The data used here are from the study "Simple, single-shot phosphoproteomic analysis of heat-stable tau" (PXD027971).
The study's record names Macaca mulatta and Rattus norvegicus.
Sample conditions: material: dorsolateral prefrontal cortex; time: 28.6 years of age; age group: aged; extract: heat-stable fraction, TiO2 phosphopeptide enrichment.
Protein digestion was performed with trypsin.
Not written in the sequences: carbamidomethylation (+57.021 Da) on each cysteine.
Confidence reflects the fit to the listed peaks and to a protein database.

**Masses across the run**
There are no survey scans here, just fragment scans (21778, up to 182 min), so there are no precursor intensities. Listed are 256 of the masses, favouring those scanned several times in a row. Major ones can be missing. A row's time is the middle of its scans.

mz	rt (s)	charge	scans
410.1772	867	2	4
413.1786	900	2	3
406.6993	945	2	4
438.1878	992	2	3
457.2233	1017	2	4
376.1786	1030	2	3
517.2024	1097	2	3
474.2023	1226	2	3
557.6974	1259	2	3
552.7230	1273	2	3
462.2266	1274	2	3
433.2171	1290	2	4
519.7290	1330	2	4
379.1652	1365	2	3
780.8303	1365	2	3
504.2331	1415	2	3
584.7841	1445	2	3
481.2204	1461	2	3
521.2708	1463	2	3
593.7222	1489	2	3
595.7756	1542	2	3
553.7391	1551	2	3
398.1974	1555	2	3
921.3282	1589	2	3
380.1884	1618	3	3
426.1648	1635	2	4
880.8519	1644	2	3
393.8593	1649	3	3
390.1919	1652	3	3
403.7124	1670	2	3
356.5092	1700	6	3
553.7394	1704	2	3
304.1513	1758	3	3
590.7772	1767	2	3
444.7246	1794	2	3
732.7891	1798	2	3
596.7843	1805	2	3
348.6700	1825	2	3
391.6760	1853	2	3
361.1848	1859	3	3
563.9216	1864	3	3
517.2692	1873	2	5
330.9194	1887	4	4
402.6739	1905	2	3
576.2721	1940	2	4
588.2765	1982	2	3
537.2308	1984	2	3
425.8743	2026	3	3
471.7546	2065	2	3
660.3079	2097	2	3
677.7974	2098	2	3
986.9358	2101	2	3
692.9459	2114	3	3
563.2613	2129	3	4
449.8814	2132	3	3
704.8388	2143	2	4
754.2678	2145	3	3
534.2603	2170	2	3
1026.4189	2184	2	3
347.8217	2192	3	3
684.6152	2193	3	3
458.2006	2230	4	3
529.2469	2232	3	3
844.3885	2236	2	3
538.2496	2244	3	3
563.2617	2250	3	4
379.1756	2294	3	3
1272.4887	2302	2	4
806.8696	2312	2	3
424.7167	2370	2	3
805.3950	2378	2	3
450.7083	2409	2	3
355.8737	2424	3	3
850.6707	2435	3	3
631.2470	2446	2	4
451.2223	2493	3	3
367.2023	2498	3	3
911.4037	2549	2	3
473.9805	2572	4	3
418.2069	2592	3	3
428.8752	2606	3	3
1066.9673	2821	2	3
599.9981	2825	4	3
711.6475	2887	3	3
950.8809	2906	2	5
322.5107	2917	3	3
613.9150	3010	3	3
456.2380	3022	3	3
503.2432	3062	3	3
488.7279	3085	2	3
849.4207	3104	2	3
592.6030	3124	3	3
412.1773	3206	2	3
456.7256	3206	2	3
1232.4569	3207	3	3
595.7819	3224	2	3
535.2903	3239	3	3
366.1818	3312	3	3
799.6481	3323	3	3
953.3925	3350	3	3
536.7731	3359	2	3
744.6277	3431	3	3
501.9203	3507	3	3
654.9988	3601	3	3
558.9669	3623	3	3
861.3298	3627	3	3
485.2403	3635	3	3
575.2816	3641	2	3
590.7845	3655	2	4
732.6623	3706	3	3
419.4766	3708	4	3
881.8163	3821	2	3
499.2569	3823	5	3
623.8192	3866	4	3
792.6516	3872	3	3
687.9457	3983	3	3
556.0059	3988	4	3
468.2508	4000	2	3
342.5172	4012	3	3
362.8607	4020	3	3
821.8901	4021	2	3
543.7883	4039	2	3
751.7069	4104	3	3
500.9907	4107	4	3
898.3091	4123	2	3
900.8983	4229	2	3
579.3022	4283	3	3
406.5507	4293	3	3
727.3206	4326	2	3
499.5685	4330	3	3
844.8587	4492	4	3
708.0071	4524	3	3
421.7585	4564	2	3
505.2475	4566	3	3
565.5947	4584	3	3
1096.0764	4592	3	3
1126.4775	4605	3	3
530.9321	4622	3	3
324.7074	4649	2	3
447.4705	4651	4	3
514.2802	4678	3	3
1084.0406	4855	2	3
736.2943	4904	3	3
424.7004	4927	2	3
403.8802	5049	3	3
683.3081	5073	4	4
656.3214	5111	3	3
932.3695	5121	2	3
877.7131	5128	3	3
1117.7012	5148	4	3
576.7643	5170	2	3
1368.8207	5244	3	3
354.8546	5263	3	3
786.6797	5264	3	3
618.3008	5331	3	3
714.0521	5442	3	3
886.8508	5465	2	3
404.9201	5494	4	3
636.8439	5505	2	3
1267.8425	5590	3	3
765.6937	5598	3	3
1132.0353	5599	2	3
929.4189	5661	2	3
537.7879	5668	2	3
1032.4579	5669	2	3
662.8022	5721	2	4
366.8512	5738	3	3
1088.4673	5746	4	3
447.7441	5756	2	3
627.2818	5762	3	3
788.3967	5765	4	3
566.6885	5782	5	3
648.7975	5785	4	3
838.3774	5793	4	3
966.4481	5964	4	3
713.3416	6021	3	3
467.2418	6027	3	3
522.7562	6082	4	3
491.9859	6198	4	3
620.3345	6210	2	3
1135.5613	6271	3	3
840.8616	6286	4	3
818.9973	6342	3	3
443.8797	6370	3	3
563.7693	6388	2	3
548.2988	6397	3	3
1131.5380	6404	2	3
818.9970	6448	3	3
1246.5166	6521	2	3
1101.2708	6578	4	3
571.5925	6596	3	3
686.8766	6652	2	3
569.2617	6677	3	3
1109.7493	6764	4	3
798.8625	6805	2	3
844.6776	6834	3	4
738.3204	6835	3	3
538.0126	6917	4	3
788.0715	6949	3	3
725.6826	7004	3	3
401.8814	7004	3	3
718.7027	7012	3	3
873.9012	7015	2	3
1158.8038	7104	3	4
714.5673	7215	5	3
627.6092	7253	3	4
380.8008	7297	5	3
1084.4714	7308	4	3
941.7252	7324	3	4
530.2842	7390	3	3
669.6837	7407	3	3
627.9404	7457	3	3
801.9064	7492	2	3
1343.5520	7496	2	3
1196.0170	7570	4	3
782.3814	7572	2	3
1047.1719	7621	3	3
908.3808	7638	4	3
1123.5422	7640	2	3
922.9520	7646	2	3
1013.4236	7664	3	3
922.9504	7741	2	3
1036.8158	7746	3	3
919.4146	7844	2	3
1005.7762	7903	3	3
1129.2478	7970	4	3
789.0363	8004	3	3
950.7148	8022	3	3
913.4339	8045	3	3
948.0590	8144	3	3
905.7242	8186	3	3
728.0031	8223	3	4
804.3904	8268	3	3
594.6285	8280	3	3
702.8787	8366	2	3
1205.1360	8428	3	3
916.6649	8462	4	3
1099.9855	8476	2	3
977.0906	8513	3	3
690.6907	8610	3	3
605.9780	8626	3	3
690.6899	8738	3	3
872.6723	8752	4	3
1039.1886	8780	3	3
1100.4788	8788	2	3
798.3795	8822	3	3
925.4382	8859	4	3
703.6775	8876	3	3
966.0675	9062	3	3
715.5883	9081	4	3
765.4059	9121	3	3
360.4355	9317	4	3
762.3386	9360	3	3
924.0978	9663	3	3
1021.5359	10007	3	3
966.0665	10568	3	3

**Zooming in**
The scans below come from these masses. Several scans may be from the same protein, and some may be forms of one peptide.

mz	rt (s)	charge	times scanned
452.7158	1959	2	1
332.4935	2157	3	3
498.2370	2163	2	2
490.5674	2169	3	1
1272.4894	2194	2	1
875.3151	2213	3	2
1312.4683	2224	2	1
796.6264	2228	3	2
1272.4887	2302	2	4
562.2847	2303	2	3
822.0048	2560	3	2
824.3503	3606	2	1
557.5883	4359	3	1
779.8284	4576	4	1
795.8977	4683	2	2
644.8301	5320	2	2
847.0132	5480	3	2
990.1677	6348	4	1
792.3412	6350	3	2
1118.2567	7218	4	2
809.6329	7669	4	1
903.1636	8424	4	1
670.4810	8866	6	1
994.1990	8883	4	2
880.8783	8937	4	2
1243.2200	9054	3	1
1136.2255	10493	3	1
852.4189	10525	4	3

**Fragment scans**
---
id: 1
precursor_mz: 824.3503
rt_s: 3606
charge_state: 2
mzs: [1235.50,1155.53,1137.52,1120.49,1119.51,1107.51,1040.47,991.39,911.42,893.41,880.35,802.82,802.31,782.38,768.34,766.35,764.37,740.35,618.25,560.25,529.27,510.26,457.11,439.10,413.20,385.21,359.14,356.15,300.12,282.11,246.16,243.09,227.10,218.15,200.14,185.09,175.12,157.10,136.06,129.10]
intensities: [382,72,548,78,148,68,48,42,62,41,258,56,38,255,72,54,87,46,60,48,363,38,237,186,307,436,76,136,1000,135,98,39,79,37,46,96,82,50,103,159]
Fragment matches: {"y1": 175.12, "y4": 529.27, "y7": 880.35, "y10": 1235.50, "y10(2+)": 618.25, "b2": 185.09, "b3": 300.12, "b4": 413.20, "b5": 510.26, "b7": 768.34, "y7-98": 782.38, "y8-98": 911.42, "y8-18": 991.39, "y9-98": 1040.47, "y10-98": 1137.52, "b3-18": 282.11, "a2": 157.10, "a4": 385.21, "a7": 740.35, "int(PE)": 227.10, "int(PEE)": 356.15}
First choice: PSDLPEEPSS[+79.9663]PQER
Match probability: 85%
Other possibilities: PSDLPEEPS[+79.9663]SPQER (15%)
Localization is not certain.
From: Microtubule-associated protein (MAP2, F6Y384)

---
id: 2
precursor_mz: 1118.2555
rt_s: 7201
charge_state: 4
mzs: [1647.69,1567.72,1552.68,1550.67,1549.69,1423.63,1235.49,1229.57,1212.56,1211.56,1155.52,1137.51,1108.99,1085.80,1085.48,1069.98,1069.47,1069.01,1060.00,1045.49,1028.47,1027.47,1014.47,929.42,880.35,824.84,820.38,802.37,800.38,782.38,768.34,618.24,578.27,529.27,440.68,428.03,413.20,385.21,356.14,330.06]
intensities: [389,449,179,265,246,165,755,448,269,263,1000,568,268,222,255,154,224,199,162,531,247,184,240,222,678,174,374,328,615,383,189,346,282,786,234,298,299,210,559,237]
Fragment matches: {"y4": 529.27, "y7": 880.35, "y7(2+)": 440.68, "y10": 1235.49, "y10(2+)": 618.24, "y14": 1647.69, "b7": 820.38, "b9": 1045.49, "b11": 1229.57, "y7-98": 782.38, "y10-98": 1137.51, "y14-98": 1549.69, "b7-18": 802.37, "b9-18": 1027.47, "b9-17": 1028.47, "b11-18": 1211.56, "b11-17": 1212.56, "int(PEE)": 356.14, "int(PSDL)": 413.20}
First choice: EFQTGKEPQPSPPAQETGYSTLAQSYPSDLPEEPSS[+79.9663]PQER
Match probability: 45%
Other possibilities: EFQTGKEPQPSPPAQETGYSTLAQSYPSDLPEEPS[+79.9663]SPQER (10%); something else (45%)
Localization is not certain.
From: Microtubule-associated protein (MAP2, F6Y384), if the peptide is right

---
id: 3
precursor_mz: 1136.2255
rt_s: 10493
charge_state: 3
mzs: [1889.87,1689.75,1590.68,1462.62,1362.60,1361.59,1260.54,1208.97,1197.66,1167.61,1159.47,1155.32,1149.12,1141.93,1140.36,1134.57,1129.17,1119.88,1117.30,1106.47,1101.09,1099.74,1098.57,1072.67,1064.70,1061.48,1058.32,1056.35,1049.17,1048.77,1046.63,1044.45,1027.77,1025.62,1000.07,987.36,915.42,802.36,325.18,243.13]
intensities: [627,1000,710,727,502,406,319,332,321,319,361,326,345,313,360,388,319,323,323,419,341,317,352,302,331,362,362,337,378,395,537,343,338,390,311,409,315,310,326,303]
Fragment matches: {"y9": 915.42, "y10": 1044.45, "y12": 1260.54, "y13": 1361.59, "y14": 1462.62, "y15": 1590.68, "y16": 1689.75, "y18": 1889.87, "y13 M+1": 1362.60}
First choice: GVIESVVTIEDDFITVVQTTTDEGESGSHSVR
Match probability: 60%
Other possibilities: something else (40%)
From: Microtubule-associated protein (MAP2, F6Y384), if the peptide is right

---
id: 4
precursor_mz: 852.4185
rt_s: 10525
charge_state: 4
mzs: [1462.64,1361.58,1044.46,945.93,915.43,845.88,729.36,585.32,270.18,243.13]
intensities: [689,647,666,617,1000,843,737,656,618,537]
Fragment matches: {"y7": 729.36, "y9": 915.43, "y10": 1044.46, "y13": 1361.58, "y14": 1462.64, "b3": 270.18, "b6": 585.32, "int(IE)": 243.13}
First choice: GVIESVVTIEDDFITVVQTTTDEGESGSHSVR
Match probability: 60%
Other possibilities: something else (40%)
From: Microtubule-associated protein (MAP2, F6Y384), if the peptide is right

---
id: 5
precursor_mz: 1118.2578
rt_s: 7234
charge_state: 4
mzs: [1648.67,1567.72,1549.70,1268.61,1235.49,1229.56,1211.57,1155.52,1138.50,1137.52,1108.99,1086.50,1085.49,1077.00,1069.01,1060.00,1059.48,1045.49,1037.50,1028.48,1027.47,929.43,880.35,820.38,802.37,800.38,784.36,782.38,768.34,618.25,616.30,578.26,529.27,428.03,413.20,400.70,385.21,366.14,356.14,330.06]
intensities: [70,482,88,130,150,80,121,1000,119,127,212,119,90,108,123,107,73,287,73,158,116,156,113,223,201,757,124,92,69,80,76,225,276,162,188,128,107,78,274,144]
Fragment matches: {"y4": 529.27, "y5": 616.30, "y7": 800.38, "y7(2+)": 400.70, "y8": 929.43, "y10": 1155.52, "y10(2+)": 578.26, "y11": 1268.61, "y14": 1567.72, "y14(2+)": 784.36, "b7": 820.38, "b9": 1045.49, "b11": 1229.56, "y7-18": 782.38, "y10-18": 1137.52, "y14-18": 1549.70, "b7-18": 802.37, "b9-18": 1027.47, "b11-18": 1211.57, "int(PEE)": 356.14, "int(PSDL)": 413.20}
First choice: EFQTGKEPQPSPPAQETGYS[+79.9663]TLAQSYPSDLPEEPSSPQER
Match probability: 25%
Other possibilities: EFQTGKEPQPS[+79.9663]PPAQETGYSTLAQSYPSDLPEEPSSPQER (20%); EFQTGKEPQPSPPAQETGYSTLAQS[+79.9663]YPSDLPEEPSSPQER (15%); EFQTGKEPQPSPPAQET[+79.9663]GYSTLAQSYPSDLPEEPSSPQER (10%); something else (30%)
Localization is not certain.
From: Microtubule-associated protein (MAP2, F6Y384), if the peptide is right

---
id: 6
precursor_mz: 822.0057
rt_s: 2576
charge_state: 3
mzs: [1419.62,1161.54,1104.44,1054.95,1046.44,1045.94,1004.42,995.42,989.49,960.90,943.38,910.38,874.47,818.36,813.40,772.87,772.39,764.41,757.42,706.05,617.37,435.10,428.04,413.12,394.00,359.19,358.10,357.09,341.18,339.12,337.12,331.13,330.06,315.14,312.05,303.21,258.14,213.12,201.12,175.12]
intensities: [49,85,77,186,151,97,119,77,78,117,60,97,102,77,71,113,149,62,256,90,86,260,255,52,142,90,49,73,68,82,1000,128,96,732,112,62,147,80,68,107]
Fragment matches: {"y1": 175.12, "y2": 303.21, "y5": 617.37, "y7": 874.47, "y8": 989.49, "y10": 1161.54, "y12": 1419.62, "y14(2+)": 818.36, "b3": 258.14, "b4": 359.19, "y16-98(2+)": 910.38, "y17-98(2+)": 960.90, "y18-98(2+)": 1004.42, "y19-98(2+)": 1054.95, "b4-18": 341.18}
First choice: TGVTSTS[+79.9663]DSEEEGDDQEGEKKR
Match probability: 90%
Other possibilities: TGVTST[+79.9663]SDSEEEGDDQEGEKKR (5%)
Localization is not certain.
From: PC4 and SFRS1-interacting protein (PSIP1, F6W6Z6)

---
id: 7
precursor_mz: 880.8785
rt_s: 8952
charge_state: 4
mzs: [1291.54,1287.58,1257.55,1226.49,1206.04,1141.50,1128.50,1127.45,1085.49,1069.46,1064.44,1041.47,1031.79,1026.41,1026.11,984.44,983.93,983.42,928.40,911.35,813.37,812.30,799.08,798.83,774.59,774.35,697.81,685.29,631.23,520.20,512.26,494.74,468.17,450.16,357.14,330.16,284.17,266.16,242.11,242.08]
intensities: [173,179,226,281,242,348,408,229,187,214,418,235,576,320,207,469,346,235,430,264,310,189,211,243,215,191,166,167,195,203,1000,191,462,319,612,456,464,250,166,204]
Fragment matches: {"y2": 284.17, "y4": 512.26, "y7": 911.35, "y10": 1226.49, "y27(3+)": 1064.44, "b3": 330.16, "y2-18": 266.16, "y7-98": 813.37, "y8-98": 928.40, "y9-98": 1041.47, "y11-98": 1257.55, "y12-98(2+)": 697.81, "y21-98(2+)": 1206.04, "y22-98(2+)": 1287.58, "int(PGS)": 242.11, "int(PGSD)": 357.14, "int(PGSDY)": 520.20}
First choice: SIEPGSDYYELSDTRESVHESIDTMS[+79.9663]PMHK
Match probability: 80%
Other possibilities: SIEPGSDYYELSDTRESVHESIDT[+79.9663]MSPMHK (5%)
Localization is not certain.
From: Microtubule-associated protein (MAP2, F6Y384)

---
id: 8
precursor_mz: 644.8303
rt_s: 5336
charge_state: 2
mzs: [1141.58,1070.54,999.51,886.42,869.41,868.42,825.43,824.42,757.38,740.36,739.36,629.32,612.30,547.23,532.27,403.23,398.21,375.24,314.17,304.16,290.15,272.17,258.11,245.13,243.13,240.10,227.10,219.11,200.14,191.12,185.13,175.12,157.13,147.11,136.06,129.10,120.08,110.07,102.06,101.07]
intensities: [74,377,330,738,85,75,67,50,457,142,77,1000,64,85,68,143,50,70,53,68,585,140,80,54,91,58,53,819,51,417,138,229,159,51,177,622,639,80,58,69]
Fragment matches: {"y1": 175.12, "y2": 304.16, "y5": 629.32, "y8": 999.51, "y9": 1070.54, "y10": 1141.58, "b2": 219.11, "b3": 290.15, "b4": 403.23, "b5": 532.27, "b7": 757.38, "b8": 886.42, "y5-17": 612.30, "y6-18": 739.36, "b7-17": 740.36, "b8-18": 868.42, "b8-17": 869.41, "a2": 191.12, "a4": 375.24, "int(AL-28)": 157.13, "int(AL)": 185.13, "int(PE)": 227.10, "int(EQ-18)": 240.10, "int(LE)": 243.13, "int(EQ)": 258.11, "int(ALE)": 314.17, "imm Q": 101.07, "imm E": 102.06, "imm F": 120.08}
First choice: FAALEQPEVER
Match probability: 99%
From: Microtubule-associated protein (MAP2, F6Y384)

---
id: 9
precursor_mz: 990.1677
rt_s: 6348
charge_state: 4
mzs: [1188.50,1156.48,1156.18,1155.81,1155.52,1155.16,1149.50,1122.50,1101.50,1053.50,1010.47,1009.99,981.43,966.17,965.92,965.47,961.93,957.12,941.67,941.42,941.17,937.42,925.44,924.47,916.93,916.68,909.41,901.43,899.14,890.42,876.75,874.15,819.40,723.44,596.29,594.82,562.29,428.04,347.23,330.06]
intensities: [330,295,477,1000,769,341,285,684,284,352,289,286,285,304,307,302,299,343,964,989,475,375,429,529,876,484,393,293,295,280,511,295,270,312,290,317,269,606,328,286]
Fragment matches: {"y3": 347.23, "y8": 924.47, "y9": 1053.50, "b7": 723.44, "b11(2+)": 594.82}
First choice: VAKPDLVHQEAVDKEES[+79.9663]YES[+79.9663]S[+79.9663]GEHESLTM[+15.9949]ESLK
Match probability: 25%
Other possibilities: VAKPDLVHQEAVDKEES[+79.9663]Y[+79.9663]ES[+79.9663]SGEHESLTM[+15.9949]ESLK (10%); VAKPDLVHQEAVDKEES[+79.9663]Y[+79.9663]ESS[+79.9663]GEHESLTM[+15.9949]ESLK (10%); VAKPDLVHQEAVDKEESY[+79.9663]ES[+79.9663]S[+79.9663]GEHESLTM[+15.9949]ESLK (10%); something else (45%)
Localization is not certain.
From: Microtubule-associated protein (MAP2, F6Y384), if the peptide is right

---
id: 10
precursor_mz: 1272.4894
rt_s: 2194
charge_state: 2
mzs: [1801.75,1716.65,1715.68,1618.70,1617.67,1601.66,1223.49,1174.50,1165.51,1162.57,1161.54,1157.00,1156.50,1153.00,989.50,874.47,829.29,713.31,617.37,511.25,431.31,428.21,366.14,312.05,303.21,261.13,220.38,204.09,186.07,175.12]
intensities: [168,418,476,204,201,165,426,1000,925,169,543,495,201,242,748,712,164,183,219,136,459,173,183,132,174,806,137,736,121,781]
Fragment matches: {"y1": 175.12, "y2": 303.21, "y3": 431.31, "y5": 617.37, "y7": 874.47, "y8": 989.50, "y10": 1161.54, "y14": 1715.68, "b8": 829.29, "y14-98": 1617.67, "b5-98": 428.21, "precursor-98(2+)": 1223.49}
First choice: TGVTS[+79.9663]TSDS[+79.9663]EEEGDDQEGEKKR
Match probability: 40%
Other possibilities: TGVT[+79.9663]STSDS[+79.9663]EEEGDDQEGEKKR (10%); TGVTSTS[+79.9663]DS[+79.9663]EEEGDDQEGEKKR (10%); T[+79.9663]GVTSTSDS[+79.9663]EEEGDDQEGEKKR (10%); something else (30%)
Localization is not certain.
From: PC4 and SFRS1-interacting protein (PSIP1, F6W6Z6), if the peptide is right

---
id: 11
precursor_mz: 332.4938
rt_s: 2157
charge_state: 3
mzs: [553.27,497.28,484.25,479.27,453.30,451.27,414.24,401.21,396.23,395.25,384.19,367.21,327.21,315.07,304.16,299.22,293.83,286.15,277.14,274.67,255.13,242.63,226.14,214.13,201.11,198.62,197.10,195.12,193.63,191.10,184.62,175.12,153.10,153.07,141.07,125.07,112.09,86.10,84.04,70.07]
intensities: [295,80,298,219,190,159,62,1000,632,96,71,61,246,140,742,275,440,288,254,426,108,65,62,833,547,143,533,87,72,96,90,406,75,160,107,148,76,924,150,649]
Fragment matches: {"y1": 175.12, "y2": 304.16, "y3": 401.21, "y3(2+)": 201.11, "b2": 214.13, "b3": 327.21, "b4": 414.24, "y2-18": 286.15, "y3-17": 384.19, "y4-98": 484.25, "y4-98(2+)": 242.63, "b2-17": 197.10, "b4-18": 396.23, "b4-18(2+)": 198.62, "b5-98": 497.28, "a3": 299.22, "imm P": 70.07, "imm E-18": 84.04, "imm L/I": 86.10, "imm R-17": 112.09}
First choice: GRIST[+79.9663]PER
Match probability: 95%
From: Microtubule-associated protein (MAP2, F6Y384)

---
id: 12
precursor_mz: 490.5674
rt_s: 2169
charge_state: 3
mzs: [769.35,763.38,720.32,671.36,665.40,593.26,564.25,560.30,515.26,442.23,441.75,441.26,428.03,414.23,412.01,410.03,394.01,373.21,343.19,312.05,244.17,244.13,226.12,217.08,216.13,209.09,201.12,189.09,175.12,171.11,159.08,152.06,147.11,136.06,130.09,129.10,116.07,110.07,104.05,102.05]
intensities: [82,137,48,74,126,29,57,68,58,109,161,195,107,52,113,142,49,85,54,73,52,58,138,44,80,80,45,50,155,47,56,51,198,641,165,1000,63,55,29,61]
Fragment matches: {"y1": 147.11, "y3": 373.21, "y6": 769.35, "y10(2+)": 564.25, "b2": 244.13, "b3": 343.19, "y1-18": 129.10, "y1-17": 130.09, "y4-98": 442.23, "y6-98": 671.36, "y8-98(2+)": 414.23, "y10-98(2+)": 515.26, "b2-18": 226.12, "a2": 216.13, "imm E": 102.05}
First choice: DKVSDGVTKS[+79.9663]PEK
Match probability: 95%
From: Microtubule-associated protein (MAP2, F6Y384)

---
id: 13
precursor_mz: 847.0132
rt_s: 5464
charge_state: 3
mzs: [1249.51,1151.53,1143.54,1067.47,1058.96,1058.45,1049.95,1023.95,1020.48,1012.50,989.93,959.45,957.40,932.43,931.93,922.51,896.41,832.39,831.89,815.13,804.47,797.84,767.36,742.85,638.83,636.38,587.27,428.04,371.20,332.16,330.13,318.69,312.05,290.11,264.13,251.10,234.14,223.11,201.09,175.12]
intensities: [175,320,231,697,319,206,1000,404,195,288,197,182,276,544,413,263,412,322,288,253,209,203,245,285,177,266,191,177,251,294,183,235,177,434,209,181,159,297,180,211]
Fragment matches: {"y2": 234.14, "y3": 371.20, "y5": 587.27, "y12(2+)": 767.36, "y13(2+)": 831.89, "y14(2+)": 896.41, "y15(2+)": 931.93, "y17-98(2+)": 1023.95, "y18-98(2+)": 1067.47, "b3-18": 290.11, "int(AEE)": 330.13, "y13(2+) M+1": 832.39, "y15(2+) M+1": 932.43}
First choice: GSYSS[+79.9663]DAEEEEYRQQLSEHSK
Match probability: 85%
Other possibilities: something else (15%)
From: Tight junction protein 2 (TJP2, A0A1D5QPT5)

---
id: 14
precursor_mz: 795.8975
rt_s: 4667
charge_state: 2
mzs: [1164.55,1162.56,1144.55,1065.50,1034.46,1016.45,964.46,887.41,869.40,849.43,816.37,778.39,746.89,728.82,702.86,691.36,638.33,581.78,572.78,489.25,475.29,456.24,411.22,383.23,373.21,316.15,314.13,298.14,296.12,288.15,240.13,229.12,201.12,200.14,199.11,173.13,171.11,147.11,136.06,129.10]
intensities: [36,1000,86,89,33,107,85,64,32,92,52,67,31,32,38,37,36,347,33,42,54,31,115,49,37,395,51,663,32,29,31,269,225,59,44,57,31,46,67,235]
Fragment matches: {"y1": 147.11, "y4": 475.29, "y6": 691.36, "y7": 778.39, "y8": 849.43, "y9": 964.46, "y10": 1065.50, "y11": 1162.56, "y11(2+)": 581.78, "y12(2+)": 638.33, "b2": 229.12, "b3": 316.15, "y1-18": 129.10, "y11-18": 1144.55, "y11-18(2+)": 572.78, "b3-18": 298.14, "b4-18": 411.22, "a2": 201.12, "a3": 288.15, "int(PT-28)": 171.11, "int(PT)": 199.11, "int(KA)": 200.14, "int(PTD-18)": 296.12, "int(PTD)": 314.13}
First choice: DLSIPTDASSEKAEK
Match probability: 99%
From: Microtubule-associated protein (MAP2, F6Y384)

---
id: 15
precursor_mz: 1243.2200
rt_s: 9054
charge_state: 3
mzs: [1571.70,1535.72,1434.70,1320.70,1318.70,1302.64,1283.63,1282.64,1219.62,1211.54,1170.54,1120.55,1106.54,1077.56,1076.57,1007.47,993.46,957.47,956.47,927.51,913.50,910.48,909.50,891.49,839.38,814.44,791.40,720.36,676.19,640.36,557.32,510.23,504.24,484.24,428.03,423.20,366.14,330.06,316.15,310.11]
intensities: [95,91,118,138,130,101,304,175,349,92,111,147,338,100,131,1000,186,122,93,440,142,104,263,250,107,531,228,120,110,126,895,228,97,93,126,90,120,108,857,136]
Fragment matches: {"y5": 557.32, "y7": 839.38, "y9": 1007.47, "y9(2+)": 504.24, "y10": 1120.55, "y11": 1283.63, "b3": 310.11, "b4": 423.20, "b5": 510.23, "b7": 720.36, "b8": 791.40, "b10": 993.46, "b11": 1106.54, "b12": 1219.62, "b14": 1434.70, "y6-98": 640.36, "y9-98": 909.50, "b13-18": 1302.64, "int(DLS)": 316.15, "int(PLASD)": 484.24}
First choice: GHDLSPLASDILTNTSGSM[+15.9949]DEGDDYLPATT[+79.9663]PALEK
Match probability: 95%
From: Microtubule-associated protein (MAP2, F6Y384)

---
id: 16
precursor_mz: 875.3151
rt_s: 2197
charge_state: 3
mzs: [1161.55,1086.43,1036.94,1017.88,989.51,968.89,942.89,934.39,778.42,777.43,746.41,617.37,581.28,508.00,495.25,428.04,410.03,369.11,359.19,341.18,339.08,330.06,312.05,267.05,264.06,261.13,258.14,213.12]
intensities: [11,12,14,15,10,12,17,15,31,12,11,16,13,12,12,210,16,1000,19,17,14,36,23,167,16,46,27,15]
Fragment matches: {"y5": 617.37, "y6": 746.41, "y8": 989.51, "y8(2+)": 495.25, "y10": 1161.55, "y10(2+)": 581.28, "b3": 258.14, "b4": 359.19, "b4-18": 341.18}
First choice: TGVTS[+79.9663]TS[+79.9663]DS[+79.9663]EEEGDDQEGEKKR
Match probability: 30%
Other possibilities: TGVTST[+79.9663]S[+79.9663]DS[+79.9663]EEEGDDQEGEKKR (15%); TGVTS[+79.9663]T[+79.9663]S[+79.9663]DSEEEGDDQEGEKKR (15%); TGVTS[+79.9663]T[+79.9663]SDS[+79.9663]EEEGDDQEGEKKR (15%); something else (25%)
Localization is not certain.
From: PC4 and SFRS1-interacting protein (PSIP1, F6W6Z6), if the peptide is right

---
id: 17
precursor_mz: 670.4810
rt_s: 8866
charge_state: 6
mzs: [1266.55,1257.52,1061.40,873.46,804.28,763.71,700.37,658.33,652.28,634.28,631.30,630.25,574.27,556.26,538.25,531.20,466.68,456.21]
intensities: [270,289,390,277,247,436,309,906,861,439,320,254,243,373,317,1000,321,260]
Fragment matches: {"y6": 658.33, "y8": 873.46, "b6": 804.28, "b7(2+)": 466.68, "b8": 1061.40, "b8(2+)": 531.20, "b10-18": 1257.52, "int(PSAAE)": 456.21}
First choice: M[+15.9949]EFHDQQELTPSAAEPLDTKEEESEKQSKPGEDLK picked at isotope +1
Match probability: 55%
Other possibilities: something else (45%)
From: Microtubule-associated protein (MAP2, F6Y384), if the peptide is right

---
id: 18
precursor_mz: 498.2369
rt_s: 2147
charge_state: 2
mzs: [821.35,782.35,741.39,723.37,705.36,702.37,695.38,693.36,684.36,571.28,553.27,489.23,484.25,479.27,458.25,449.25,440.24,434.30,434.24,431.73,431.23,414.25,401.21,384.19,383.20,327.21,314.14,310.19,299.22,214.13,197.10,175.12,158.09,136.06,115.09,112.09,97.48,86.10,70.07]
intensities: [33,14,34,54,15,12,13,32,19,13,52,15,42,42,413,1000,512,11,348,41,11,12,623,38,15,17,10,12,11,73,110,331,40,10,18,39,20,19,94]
Same neutral mass as scan 11, in a different charge state and at about the same time. Recurring here: that scan's b2, b3, b4, y1 and y3.
Fragment matches: {"y1": 175.12, "y3": 401.21, "y6": 782.35, "b2": 214.13, "b3": 327.21, "b4": 414.25, "b7": 821.35, "y1-17": 158.09, "y3-18": 383.20, "y3-17": 384.19, "y4-98": 484.25, "y5-98": 571.28, "y6-98": 684.36, "b2-17": 197.10, "b3-17": 310.19, "b7-98": 723.37, "a3": 299.22, "precursor-98(2+)": 449.25, "precursor-18(2+)": 489.23, "imm P": 70.07, "imm L/I": 86.10, "imm R-17": 112.09}
First choice: GRIST[+79.9663]PER
Match probability: 99%
From: Microtubule-associated protein (MAP2, F6Y384)

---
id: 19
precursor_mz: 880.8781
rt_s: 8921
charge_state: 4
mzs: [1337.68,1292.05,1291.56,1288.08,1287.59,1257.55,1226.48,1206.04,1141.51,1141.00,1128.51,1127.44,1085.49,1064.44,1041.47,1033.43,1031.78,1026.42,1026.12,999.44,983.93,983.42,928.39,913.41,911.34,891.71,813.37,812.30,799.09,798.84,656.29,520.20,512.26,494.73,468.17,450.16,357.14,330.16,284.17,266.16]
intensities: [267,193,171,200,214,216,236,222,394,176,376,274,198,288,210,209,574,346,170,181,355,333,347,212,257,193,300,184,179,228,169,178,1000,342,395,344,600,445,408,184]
Fragment matches: {"y2": 284.17, "y4": 512.26, "y7": 911.34, "y10": 1226.48, "y27(3+)": 1064.44, "b3": 330.16, "y2-18": 266.16, "y7-98": 813.37, "y8-98": 928.39, "y9-98": 1041.47, "y10-98": 1128.51, "y11-98": 1257.55, "y21-98(2+)": 1206.04, "int(PGSD)": 357.14, "int(PGSDY)": 520.20}
First choice: SIEPGSDYYELSDTRESVHESIDTMS[+79.9663]PMHK
Match probability: 85%
Other possibilities: SIEPGSDYYELSDTRESVHESIDT[+79.9663]MSPMHK (5%)
Localization is not certain.
From: Microtubule-associated protein (MAP2, F6Y384)

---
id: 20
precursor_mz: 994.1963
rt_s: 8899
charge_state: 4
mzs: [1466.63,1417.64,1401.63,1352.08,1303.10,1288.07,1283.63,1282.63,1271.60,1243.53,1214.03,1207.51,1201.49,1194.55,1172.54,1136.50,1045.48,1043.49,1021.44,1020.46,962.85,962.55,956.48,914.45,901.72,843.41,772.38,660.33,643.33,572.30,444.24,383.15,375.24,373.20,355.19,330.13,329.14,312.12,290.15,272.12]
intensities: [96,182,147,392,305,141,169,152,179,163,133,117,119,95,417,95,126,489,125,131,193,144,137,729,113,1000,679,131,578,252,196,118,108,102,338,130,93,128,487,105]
Fragment matches: {"y3": 373.20, "y4": 444.24, "y5": 572.30, "y6": 643.33, "y7": 772.38, "y8": 843.41, "y9": 914.45, "y10": 1043.49, "y11": 1172.54, "y12": 1271.60, "b3": 290.15, "b6": 660.33, "b17(2+)": 1020.46, "b20(2+)": 1214.03, "b22(2+)": 1352.08, "b22(3+)": 901.72, "y3-18": 355.19, "b22-98(2+)": 1303.10, "int(EAA)": 272.12, "int(EEA-18)": 312.12, "int(EAQ)": 329.14, "int(EEA)": 330.13}
First choice: FAALEQPEVERRPS[+79.9663]PHDEEEFEVEEAAEAQAEPK
Match probability: 90%
From: Microtubule-associated protein (MAP2, F6Y384)

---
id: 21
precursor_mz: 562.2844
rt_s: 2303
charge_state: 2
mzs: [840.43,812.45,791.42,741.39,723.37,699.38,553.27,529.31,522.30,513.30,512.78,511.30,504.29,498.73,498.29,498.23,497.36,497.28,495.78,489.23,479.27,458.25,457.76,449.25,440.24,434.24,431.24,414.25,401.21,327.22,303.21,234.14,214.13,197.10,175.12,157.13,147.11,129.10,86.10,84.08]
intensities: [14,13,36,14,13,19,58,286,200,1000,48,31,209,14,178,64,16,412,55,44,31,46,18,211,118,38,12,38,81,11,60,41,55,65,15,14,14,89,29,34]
Compared with scan 11, the neutral mass is about 128.09 Da heavier. Shared peaks include scan 11's b2, b3 and b4. Shifted by that mass: that scan's y1 to 303.21 (y2 here), y3 to 529.31 (y4 here).
Fragment matches: {"y1": 147.11, "y2": 303.21, "y4": 529.31, "b2": 214.13, "b3": 327.22, "b4": 414.25, "b8(2+)": 489.23, "y1-18": 129.10, "y4-18": 511.30, "y6-98": 699.38, "b2-17": 197.10, "b5-98": 497.28, "b8-98(2+)": 440.24, "precursor-98(2+)": 513.30, "precursor-18(2+)": 553.27, "imm K-17": 84.08, "imm L/I": 86.10}
First choice: GRIST[+79.9663]PERK
Match probability: 98%
From: Microtubule-associated protein (MAP2, F6Y384)

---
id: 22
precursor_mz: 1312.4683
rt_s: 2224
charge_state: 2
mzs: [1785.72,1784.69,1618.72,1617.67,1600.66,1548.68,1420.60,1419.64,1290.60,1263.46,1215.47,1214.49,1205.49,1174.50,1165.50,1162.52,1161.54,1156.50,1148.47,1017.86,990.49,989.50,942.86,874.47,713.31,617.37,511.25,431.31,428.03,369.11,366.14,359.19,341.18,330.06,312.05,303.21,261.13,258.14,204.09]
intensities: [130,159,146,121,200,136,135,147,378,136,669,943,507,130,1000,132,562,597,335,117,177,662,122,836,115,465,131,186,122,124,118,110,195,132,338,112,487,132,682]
Fragment matches: {"y2": 303.21, "y3": 431.31, "y5": 617.37, "y7": 874.47, "y8": 989.50, "y10": 1161.54, "y11": 1290.60, "y12": 1419.64, "y13": 1548.68, "b3": 258.14, "b4": 359.19, "b4-18": 341.18, "precursor-98(2+)": 1263.46}
First choice: TGVTST[+79.9663]S[+79.9663]DS[+79.9663]EEEGDDQEGEKKR
Match probability: 30%
Other possibilities: TGVTS[+79.9663]TS[+79.9663]DS[+79.9663]EEEGDDQEGEKKR (25%); TGVTS[+79.9663]T[+79.9663]SDS[+79.9663]EEEGDDQEGEKKR (15%); TGVTS[+79.9663]T[+79.9663]S[+79.9663]DSEEEGDDQEGEKKR (15%); something else (15%)
Localization is not certain.
From: PC4 and SFRS1-interacting protein (PSIP1, F6W6Z6)

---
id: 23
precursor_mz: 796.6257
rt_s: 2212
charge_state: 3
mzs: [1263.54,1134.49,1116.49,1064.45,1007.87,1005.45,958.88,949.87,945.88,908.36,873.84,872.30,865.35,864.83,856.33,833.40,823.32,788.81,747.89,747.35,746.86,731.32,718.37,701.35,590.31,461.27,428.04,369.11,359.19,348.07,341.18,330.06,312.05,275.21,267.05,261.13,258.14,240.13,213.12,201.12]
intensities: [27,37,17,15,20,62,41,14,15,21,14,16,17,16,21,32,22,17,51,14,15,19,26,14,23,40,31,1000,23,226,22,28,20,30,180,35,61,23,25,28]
Fragment matches: {"y2": 275.21, "y4": 461.27, "y5": 590.31, "y6": 718.37, "y7": 833.40, "y9": 1005.45, "y10": 1134.49, "y11": 1263.54, "b3": 258.14, "b4": 359.19, "y6-17": 701.35, "y10-18": 1116.49, "y14-98(2+)": 788.81, "y15-98(2+)": 872.30, "b3-18": 240.13, "b4-18": 341.18, "b8-98": 731.32}
First choice: TGVTSTS[+79.9663]DS[+79.9663]EEEGDDQEGEKK
Match probability: 75%
Other possibilities: TGVTS[+79.9663]TSDS[+79.9663]EEEGDDQEGEKK (15%); TGVTST[+79.9663]SDS[+79.9663]EEEGDDQEGEKK (5%)
Localization is not certain.
From: PC4 and SFRS1-interacting protein (PSIP1, F6W6Z6)

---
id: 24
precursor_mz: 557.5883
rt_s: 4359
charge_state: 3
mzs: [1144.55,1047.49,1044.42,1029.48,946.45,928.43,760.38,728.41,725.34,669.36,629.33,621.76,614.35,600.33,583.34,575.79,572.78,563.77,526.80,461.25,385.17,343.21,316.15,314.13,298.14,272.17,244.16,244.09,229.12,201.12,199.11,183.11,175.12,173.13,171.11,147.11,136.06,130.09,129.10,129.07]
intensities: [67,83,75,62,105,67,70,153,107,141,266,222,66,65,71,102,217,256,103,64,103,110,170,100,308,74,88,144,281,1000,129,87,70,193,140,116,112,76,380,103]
Against scan 14, the neutral mass is about 79.96 Da heavier. The peaks in common include that scan's b2, b3 and y1. Moved by the same mass, divided by the ion's charge: that scan's y9 to 1044.42, y11(2+) to 621.76.
Fragment matches: {"y1": 147.11, "y9": 1044.42, "y11(2+)": 621.76, "b2": 229.12, "b3": 316.15, "y1-18": 129.10, "y1-17": 130.09, "y7-98": 760.38, "y9-98": 946.45, "y10-98": 1047.49, "y11-98": 1144.55, "y11-98(2+)": 572.78, "b3-18": 298.14, "a2": 201.12, "int(PT-28)": 171.11, "int(PT)": 199.11, "int(PTD)": 314.13, "int(PTDA)": 385.17}
First choice: DLSIPTDAS[+79.9663]SEKAEK
Match probability: 50%
Other possibilities: DLSIPTDASS[+79.9663]EKAEK (50%)
Localization is not certain.
From: Microtubule-associated protein (MAP2, F6Y384)

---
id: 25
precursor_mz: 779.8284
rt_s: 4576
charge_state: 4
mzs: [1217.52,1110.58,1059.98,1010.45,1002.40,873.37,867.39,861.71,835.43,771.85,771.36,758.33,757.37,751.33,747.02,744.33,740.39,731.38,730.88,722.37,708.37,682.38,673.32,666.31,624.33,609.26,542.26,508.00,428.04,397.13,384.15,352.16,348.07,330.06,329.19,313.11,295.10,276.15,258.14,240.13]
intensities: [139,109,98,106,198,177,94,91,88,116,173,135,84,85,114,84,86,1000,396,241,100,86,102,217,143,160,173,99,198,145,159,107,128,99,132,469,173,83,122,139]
Fragment matches: {"y2": 276.15, "y4": 542.26, "y6": 758.33, "y8": 1002.40, "y10": 1217.52, "y10(2+)": 609.26, "y17(2+)": 1010.45, "y18(2+)": 1059.98, "y2-18": 258.14, "y13-17(2+)": 744.33, "b3-17": 313.11, "b4-17": 384.15}
First choice: QSNASS[+79.9663]DVEVEEKETSVSKEDTDHEEK
Match probability: 45%
Other possibilities: QSNAS[+79.9663]SDVEVEEKETSVSKEDTDHEEK (45%)
Localization is not certain.
From: PC4 and SFRS1-interacting protein (PSIP1, F6W6Z6)

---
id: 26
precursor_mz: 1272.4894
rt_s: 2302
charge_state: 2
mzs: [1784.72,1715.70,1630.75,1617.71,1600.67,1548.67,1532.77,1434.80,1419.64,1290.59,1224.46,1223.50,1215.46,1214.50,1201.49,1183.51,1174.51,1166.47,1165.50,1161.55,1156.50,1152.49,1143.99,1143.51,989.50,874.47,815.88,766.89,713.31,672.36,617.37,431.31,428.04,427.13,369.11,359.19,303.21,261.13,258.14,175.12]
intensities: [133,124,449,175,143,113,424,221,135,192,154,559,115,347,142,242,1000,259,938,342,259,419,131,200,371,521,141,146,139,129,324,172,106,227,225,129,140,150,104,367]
Fragment matches: {"y1": 175.12, "y2": 303.21, "y3": 431.31, "y5": 617.37, "y7": 874.47, "y8": 989.50, "y10": 1161.55, "y11": 1290.59, "y12": 1419.64, "y13": 1548.67, "b3": 258.14, "b4": 359.19, "y14-98": 1617.71, "precursor-98(2+)": 1223.50}
First choice: TGVTS[+79.9663]TSDS[+79.9663]EEEGDDQEGEKKR
Match probability: 35%
Other possibilities: TGVTSTS[+79.9663]DS[+79.9663]EEEGDDQEGEKKR (25%); TGVTST[+79.9663]SDS[+79.9663]EEEGDDQEGEKKR (20%); TGVTS[+79.9663]TS[+79.9663]DSEEEGDDQEGEKKR (5%); something else (15%)
Localization is not certain.
From: PC4 and SFRS1-interacting protein (PSIP1, F6W6Z6)

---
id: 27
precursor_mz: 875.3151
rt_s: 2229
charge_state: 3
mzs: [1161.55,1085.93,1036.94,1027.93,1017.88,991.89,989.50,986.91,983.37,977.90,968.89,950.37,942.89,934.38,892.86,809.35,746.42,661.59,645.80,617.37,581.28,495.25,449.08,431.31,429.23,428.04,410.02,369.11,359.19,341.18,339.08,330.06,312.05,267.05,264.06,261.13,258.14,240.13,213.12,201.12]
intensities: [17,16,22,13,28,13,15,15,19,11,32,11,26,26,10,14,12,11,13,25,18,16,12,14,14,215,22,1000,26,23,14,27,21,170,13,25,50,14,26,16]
Fragment matches: {"y3": 431.31, "y5": 617.37, "y6": 746.42, "y8": 989.50, "y8(2+)": 495.25, "y10": 1161.55, "y10(2+)": 581.28, "y11(2+)": 645.80, "b3": 258.14, "b4": 359.19, "y7-17(2+)": 429.23, "y14-98(2+)": 809.35, "y16-98(2+)": 950.37, "b3-18": 240.13, "b4-18": 341.18}
First choice: TGVTS[+79.9663]TS[+79.9663]DS[+79.9663]EEEGDDQEGEKKR
Match probability: 40%
Other possibilities: TGVTST[+79.9663]S[+79.9663]DS[+79.9663]EEEGDDQEGEKKR (40%); something else (20%)
Localization is not certain.
From: PC4 and SFRS1-interacting protein (PSIP1, F6W6Z6), if the peptide is right

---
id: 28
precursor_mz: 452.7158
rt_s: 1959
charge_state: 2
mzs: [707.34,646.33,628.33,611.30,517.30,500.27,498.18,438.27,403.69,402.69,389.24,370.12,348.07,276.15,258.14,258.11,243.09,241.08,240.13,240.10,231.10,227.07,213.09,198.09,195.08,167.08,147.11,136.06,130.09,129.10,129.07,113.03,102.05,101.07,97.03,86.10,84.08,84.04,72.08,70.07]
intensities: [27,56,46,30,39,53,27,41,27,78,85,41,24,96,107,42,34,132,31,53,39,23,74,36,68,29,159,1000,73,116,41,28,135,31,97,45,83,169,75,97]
Fragment matches: {"y1": 147.11, "y2": 276.15, "y3": 389.24, "y4": 517.30, "y5": 646.33, "y1-18": 129.10, "y1-17": 130.09, "y2-18": 258.14, "y4-17": 500.27, "y5-18": 628.33, "b2-18": 241.08, "b3-18": 370.12, "b4-18": 498.18, "a1": 102.05, "a2": 231.10, "imm E-18": 84.04, "imm K-17": 84.08, "imm L/I": 86.10, "imm Q": 101.07}
First choice: EEEQIEK
Match probability: 98%
From: Microtubule-associated protein (MAP2, F6Y384)

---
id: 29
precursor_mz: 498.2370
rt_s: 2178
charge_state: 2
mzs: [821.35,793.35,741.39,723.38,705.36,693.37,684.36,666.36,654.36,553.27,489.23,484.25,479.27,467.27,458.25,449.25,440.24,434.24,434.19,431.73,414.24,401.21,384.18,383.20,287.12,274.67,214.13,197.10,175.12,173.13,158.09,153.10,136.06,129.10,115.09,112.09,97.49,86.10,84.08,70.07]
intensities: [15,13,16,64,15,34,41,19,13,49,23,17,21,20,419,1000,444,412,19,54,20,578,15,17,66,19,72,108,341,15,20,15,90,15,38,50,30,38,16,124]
Same neutral mass as scan 11, at another charge and at about the same time. Shared peaks include that scan's b2, b4, y1 and y3.
Fragment matches: {"y1": 175.12, "y3": 401.21, "b2": 214.13, "b4": 414.24, "b7": 821.35, "y1-17": 158.09, "y3-18": 383.20, "y3-17": 384.18, "y4-98": 484.25, "y6-98": 684.36, "b2-17": 197.10, "b7-98": 723.38, "precursor-98(2+)": 449.25, "precursor-18(2+)": 489.23, "imm P": 70.07, "imm L/I": 86.10, "imm R-17": 112.09}
First choice: GRIST[+79.9663]PER
Match probability: 99%
From: Microtubule-associated protein (MAP2, F6Y384)

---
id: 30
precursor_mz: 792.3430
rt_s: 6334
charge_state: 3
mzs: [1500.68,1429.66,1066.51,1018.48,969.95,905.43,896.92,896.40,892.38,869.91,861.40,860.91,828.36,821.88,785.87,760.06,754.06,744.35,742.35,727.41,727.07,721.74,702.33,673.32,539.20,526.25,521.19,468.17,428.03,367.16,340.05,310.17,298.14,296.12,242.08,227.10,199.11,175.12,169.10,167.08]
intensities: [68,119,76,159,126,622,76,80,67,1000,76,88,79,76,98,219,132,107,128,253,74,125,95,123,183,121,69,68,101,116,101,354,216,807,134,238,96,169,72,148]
Fragment matches: {"y2": 310.17, "y4": 526.25, "y5": 673.32, "y6": 744.35, "y12(2+)": 742.35, "y13(2+)": 785.87, "y15(2+)": 869.91, "y16(2+)": 905.43, "y17(2+)": 969.95, "y18(2+)": 1018.48, "b3": 340.05, "y15-18(2+)": 860.91, "y15-17(2+)": 861.40, "y16-17(2+)": 896.92, "b3-98": 242.08, "b5-98": 468.17, "b6-98": 539.20, "int(AP)": 169.10, "int(PE-28)": 199.11, "int(PE)": 227.10, "int(PEA)": 298.14}
First choice: DGS[+79.9663]PEAPASPEREEVAFSEYK
Match probability: 99%
From: Microtubule-associated protein (MAP2, F6Y384)

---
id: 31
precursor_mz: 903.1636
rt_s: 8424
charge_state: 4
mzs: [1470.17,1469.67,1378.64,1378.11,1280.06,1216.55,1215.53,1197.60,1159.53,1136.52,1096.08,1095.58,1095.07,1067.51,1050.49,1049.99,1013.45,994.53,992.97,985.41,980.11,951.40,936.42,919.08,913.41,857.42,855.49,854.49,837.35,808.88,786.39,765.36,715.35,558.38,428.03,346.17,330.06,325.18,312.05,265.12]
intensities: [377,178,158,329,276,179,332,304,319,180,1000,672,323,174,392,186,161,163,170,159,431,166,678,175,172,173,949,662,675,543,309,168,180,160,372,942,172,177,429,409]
Fragment matches: {"y4": 558.38, "y13(2+)": 765.36, "y14(2+)": 808.88, "y17(2+)": 985.41, "y24(2+)": 1378.11, "y24(3+)": 919.08, "y25(3+)": 951.40, "y28(3+)": 1050.49, "b2": 265.12, "b11": 1197.60, "y17-98(2+)": 936.42, "y18-98(2+)": 992.97, "y19-98(2+)": 1049.99, "y22-98(2+)": 1215.53, "y27-98(2+)": 1469.67, "b3-18": 346.17, "int(PVQ)": 325.18, "y27-98(2+) M+1": 1470.17}
First choice: YTVPLPSPVQDSENLS[+79.9663]GESGSFYEGTDDKVRR
Match probability: 85%
Other possibilities: something else (15%)
From: Microtubule-associated protein (MAP2, F6Y384)

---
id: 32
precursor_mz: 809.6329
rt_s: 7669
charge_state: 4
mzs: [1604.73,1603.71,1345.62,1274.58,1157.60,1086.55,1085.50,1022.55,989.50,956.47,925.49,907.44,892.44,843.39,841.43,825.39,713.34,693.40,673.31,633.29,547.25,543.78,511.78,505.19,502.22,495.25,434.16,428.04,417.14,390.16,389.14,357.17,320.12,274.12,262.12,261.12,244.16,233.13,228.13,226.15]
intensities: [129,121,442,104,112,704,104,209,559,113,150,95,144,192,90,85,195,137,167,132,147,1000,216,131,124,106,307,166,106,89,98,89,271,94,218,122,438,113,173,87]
Fragment matches: {"y2": 244.16, "y8": 892.44, "y9": 989.50, "y9(2+)": 495.25, "y10": 1086.55, "y10(2+)": 543.78, "b3": 320.12, "b4": 434.16, "b5": 547.25, "y2-18": 226.15, "y9-64": 925.49, "y10-64": 1022.55, "y10-64(2+)": 511.78, "b4-17": 417.14, "int(NI)": 228.13, "int(PY-28)": 233.13, "int(PY)": 261.12, "int(FN)": 262.12, "int(NIE)": 357.17, "int(EPY)": 390.16, "int(PYED)": 505.19, "int(PYEDK)": 633.29}
First choice: DGFNIEEPYEDKPDKTAEAPPSEAM[+15.9949]TLPK
Match probability: 90%
From: Microtubule-associated protein (MAP2, F6Y384)

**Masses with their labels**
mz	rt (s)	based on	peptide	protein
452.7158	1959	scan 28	EEEQIEK	MAP2
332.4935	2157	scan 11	GRIST[+79.9663]PER	MAP2
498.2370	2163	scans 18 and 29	GRIST[+79.9663]PER	MAP2
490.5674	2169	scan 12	DKVSDGVTKS[+79.9663]PEK	MAP2
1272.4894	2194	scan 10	TGVTS[+79.9663]TSDS[+79.9663]EEEGDDQEGEKKR (only a guess)	PSIP1, if the peptide is right
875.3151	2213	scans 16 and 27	TGVTS[+79.9663]TS[+79.9663]DS[+79.9663]EEEGDDQEGEKKR (only a guess)	PSIP1, if the peptide is right
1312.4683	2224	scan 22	TGVTST[+79.9663]S[+79.9663]DS[+79.9663]EEEGDDQEGEKKR (site uncertain)	PSIP1
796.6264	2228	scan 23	TGVTSTS[+79.9663]DS[+79.9663]EEEGDDQEGEKK (site uncertain)	PSIP1
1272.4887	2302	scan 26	TGVTS[+79.9663]TSDS[+79.9663]EEEGDDQEGEKKR (site uncertain)	PSIP1
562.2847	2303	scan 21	GRIST[+79.9663]PERK	MAP2
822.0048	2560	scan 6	TGVTSTS[+79.9663]DSEEEGDDQEGEKKR (site uncertain)	PSIP1
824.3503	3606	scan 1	PSDLPEEPSS[+79.9663]PQER (site uncertain)	MAP2
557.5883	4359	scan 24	DLSIPTDAS[+79.9663]SEKAEK (site uncertain)	MAP2
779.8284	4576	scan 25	QSNASS[+79.9663]DVEVEEKETSVSKEDTDHEEK (site uncertain)	PSIP1
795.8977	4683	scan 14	DLSIPTDASSEKAEK	MAP2
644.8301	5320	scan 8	FAALEQPEVER	MAP2
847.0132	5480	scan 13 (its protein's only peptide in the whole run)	GSYSS[+79.9663]DAEEEEYRQQLSEHSK	TJP2 (rests on one peptide)
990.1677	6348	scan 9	VAKPDLVHQEAVDKEES[+79.9663]YES[+79.9663]S[+79.9663]GEHESLTM[+15.9949]ESLK (only a guess)	MAP2, if the peptide is right
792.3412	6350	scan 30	DGS[+79.9663]PEAPASPEREEVAFSEYK	MAP2
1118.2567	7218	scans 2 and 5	EFQTGKEPQPSPPAQETGYSTLAQSYPSDLPEEPSS[+79.9663]PQER (only a guess)	MAP2, if the peptide is right
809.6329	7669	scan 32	DGFNIEEPYEDKPDKTAEAPPSEAM[+15.9949]TLPK	MAP2
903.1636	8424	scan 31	YTVPLPSPVQDSENLS[+79.9663]GESGSFYEGTDDKVRR	MAP2
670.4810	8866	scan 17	M[+15.9949]EFHDQQELTPSAAEPLDTKEEESEKQSKPGEDLK picked at isotope +1 (uncertain)	MAP2, if the peptide is right
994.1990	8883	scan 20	FAALEQPEVERRPS[+79.9663]PHDEEEFEVEEAAEAQAEPK	MAP2
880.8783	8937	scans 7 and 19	SIEPGSDYYELSDTRESVHESIDTMS[+79.9663]PMHK (site uncertain)	MAP2
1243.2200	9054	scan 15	GHDLSPLASDILTNTSGSM[+15.9949]DEGDDYLPATT[+79.9663]PALEK	MAP2
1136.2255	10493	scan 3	GVIESVVTIEDDFITVVQTTTDEGESGSHSVR (uncertain)	MAP2, if the peptide is right
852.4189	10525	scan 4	GVIESVVTIEDDFITVVQTTTDEGESGSHSVR (uncertain)	MAP2, if the peptide is right

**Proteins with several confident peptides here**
- Scans 1, 7, 8, 11, 12, 14, 15, 18, 19, 20, 21, 24, 28, 29, 30, 31 and 32: 13 peptides of Microtubule-associated protein (MAP2, F6Y384). These scans cover residues 364-392, 585-614, 645-658, 721-755, 765-771, 875-906, 1003-1017, 1311-1365, 1436-1444 and 1525-1537 of its 1827 residues. Scans 2, 3, 4, 5, 9 and 17 may belong here too.
- Scans 6, 22, 23, 25 and 26: 3 peptides of PC4 and SFRS1-interacting protein (PSIP1, F6W6Z6). These scans cover residues 101-127 and 267-288 of its 533 residues. Scans 10, 16 and 27 may belong here too.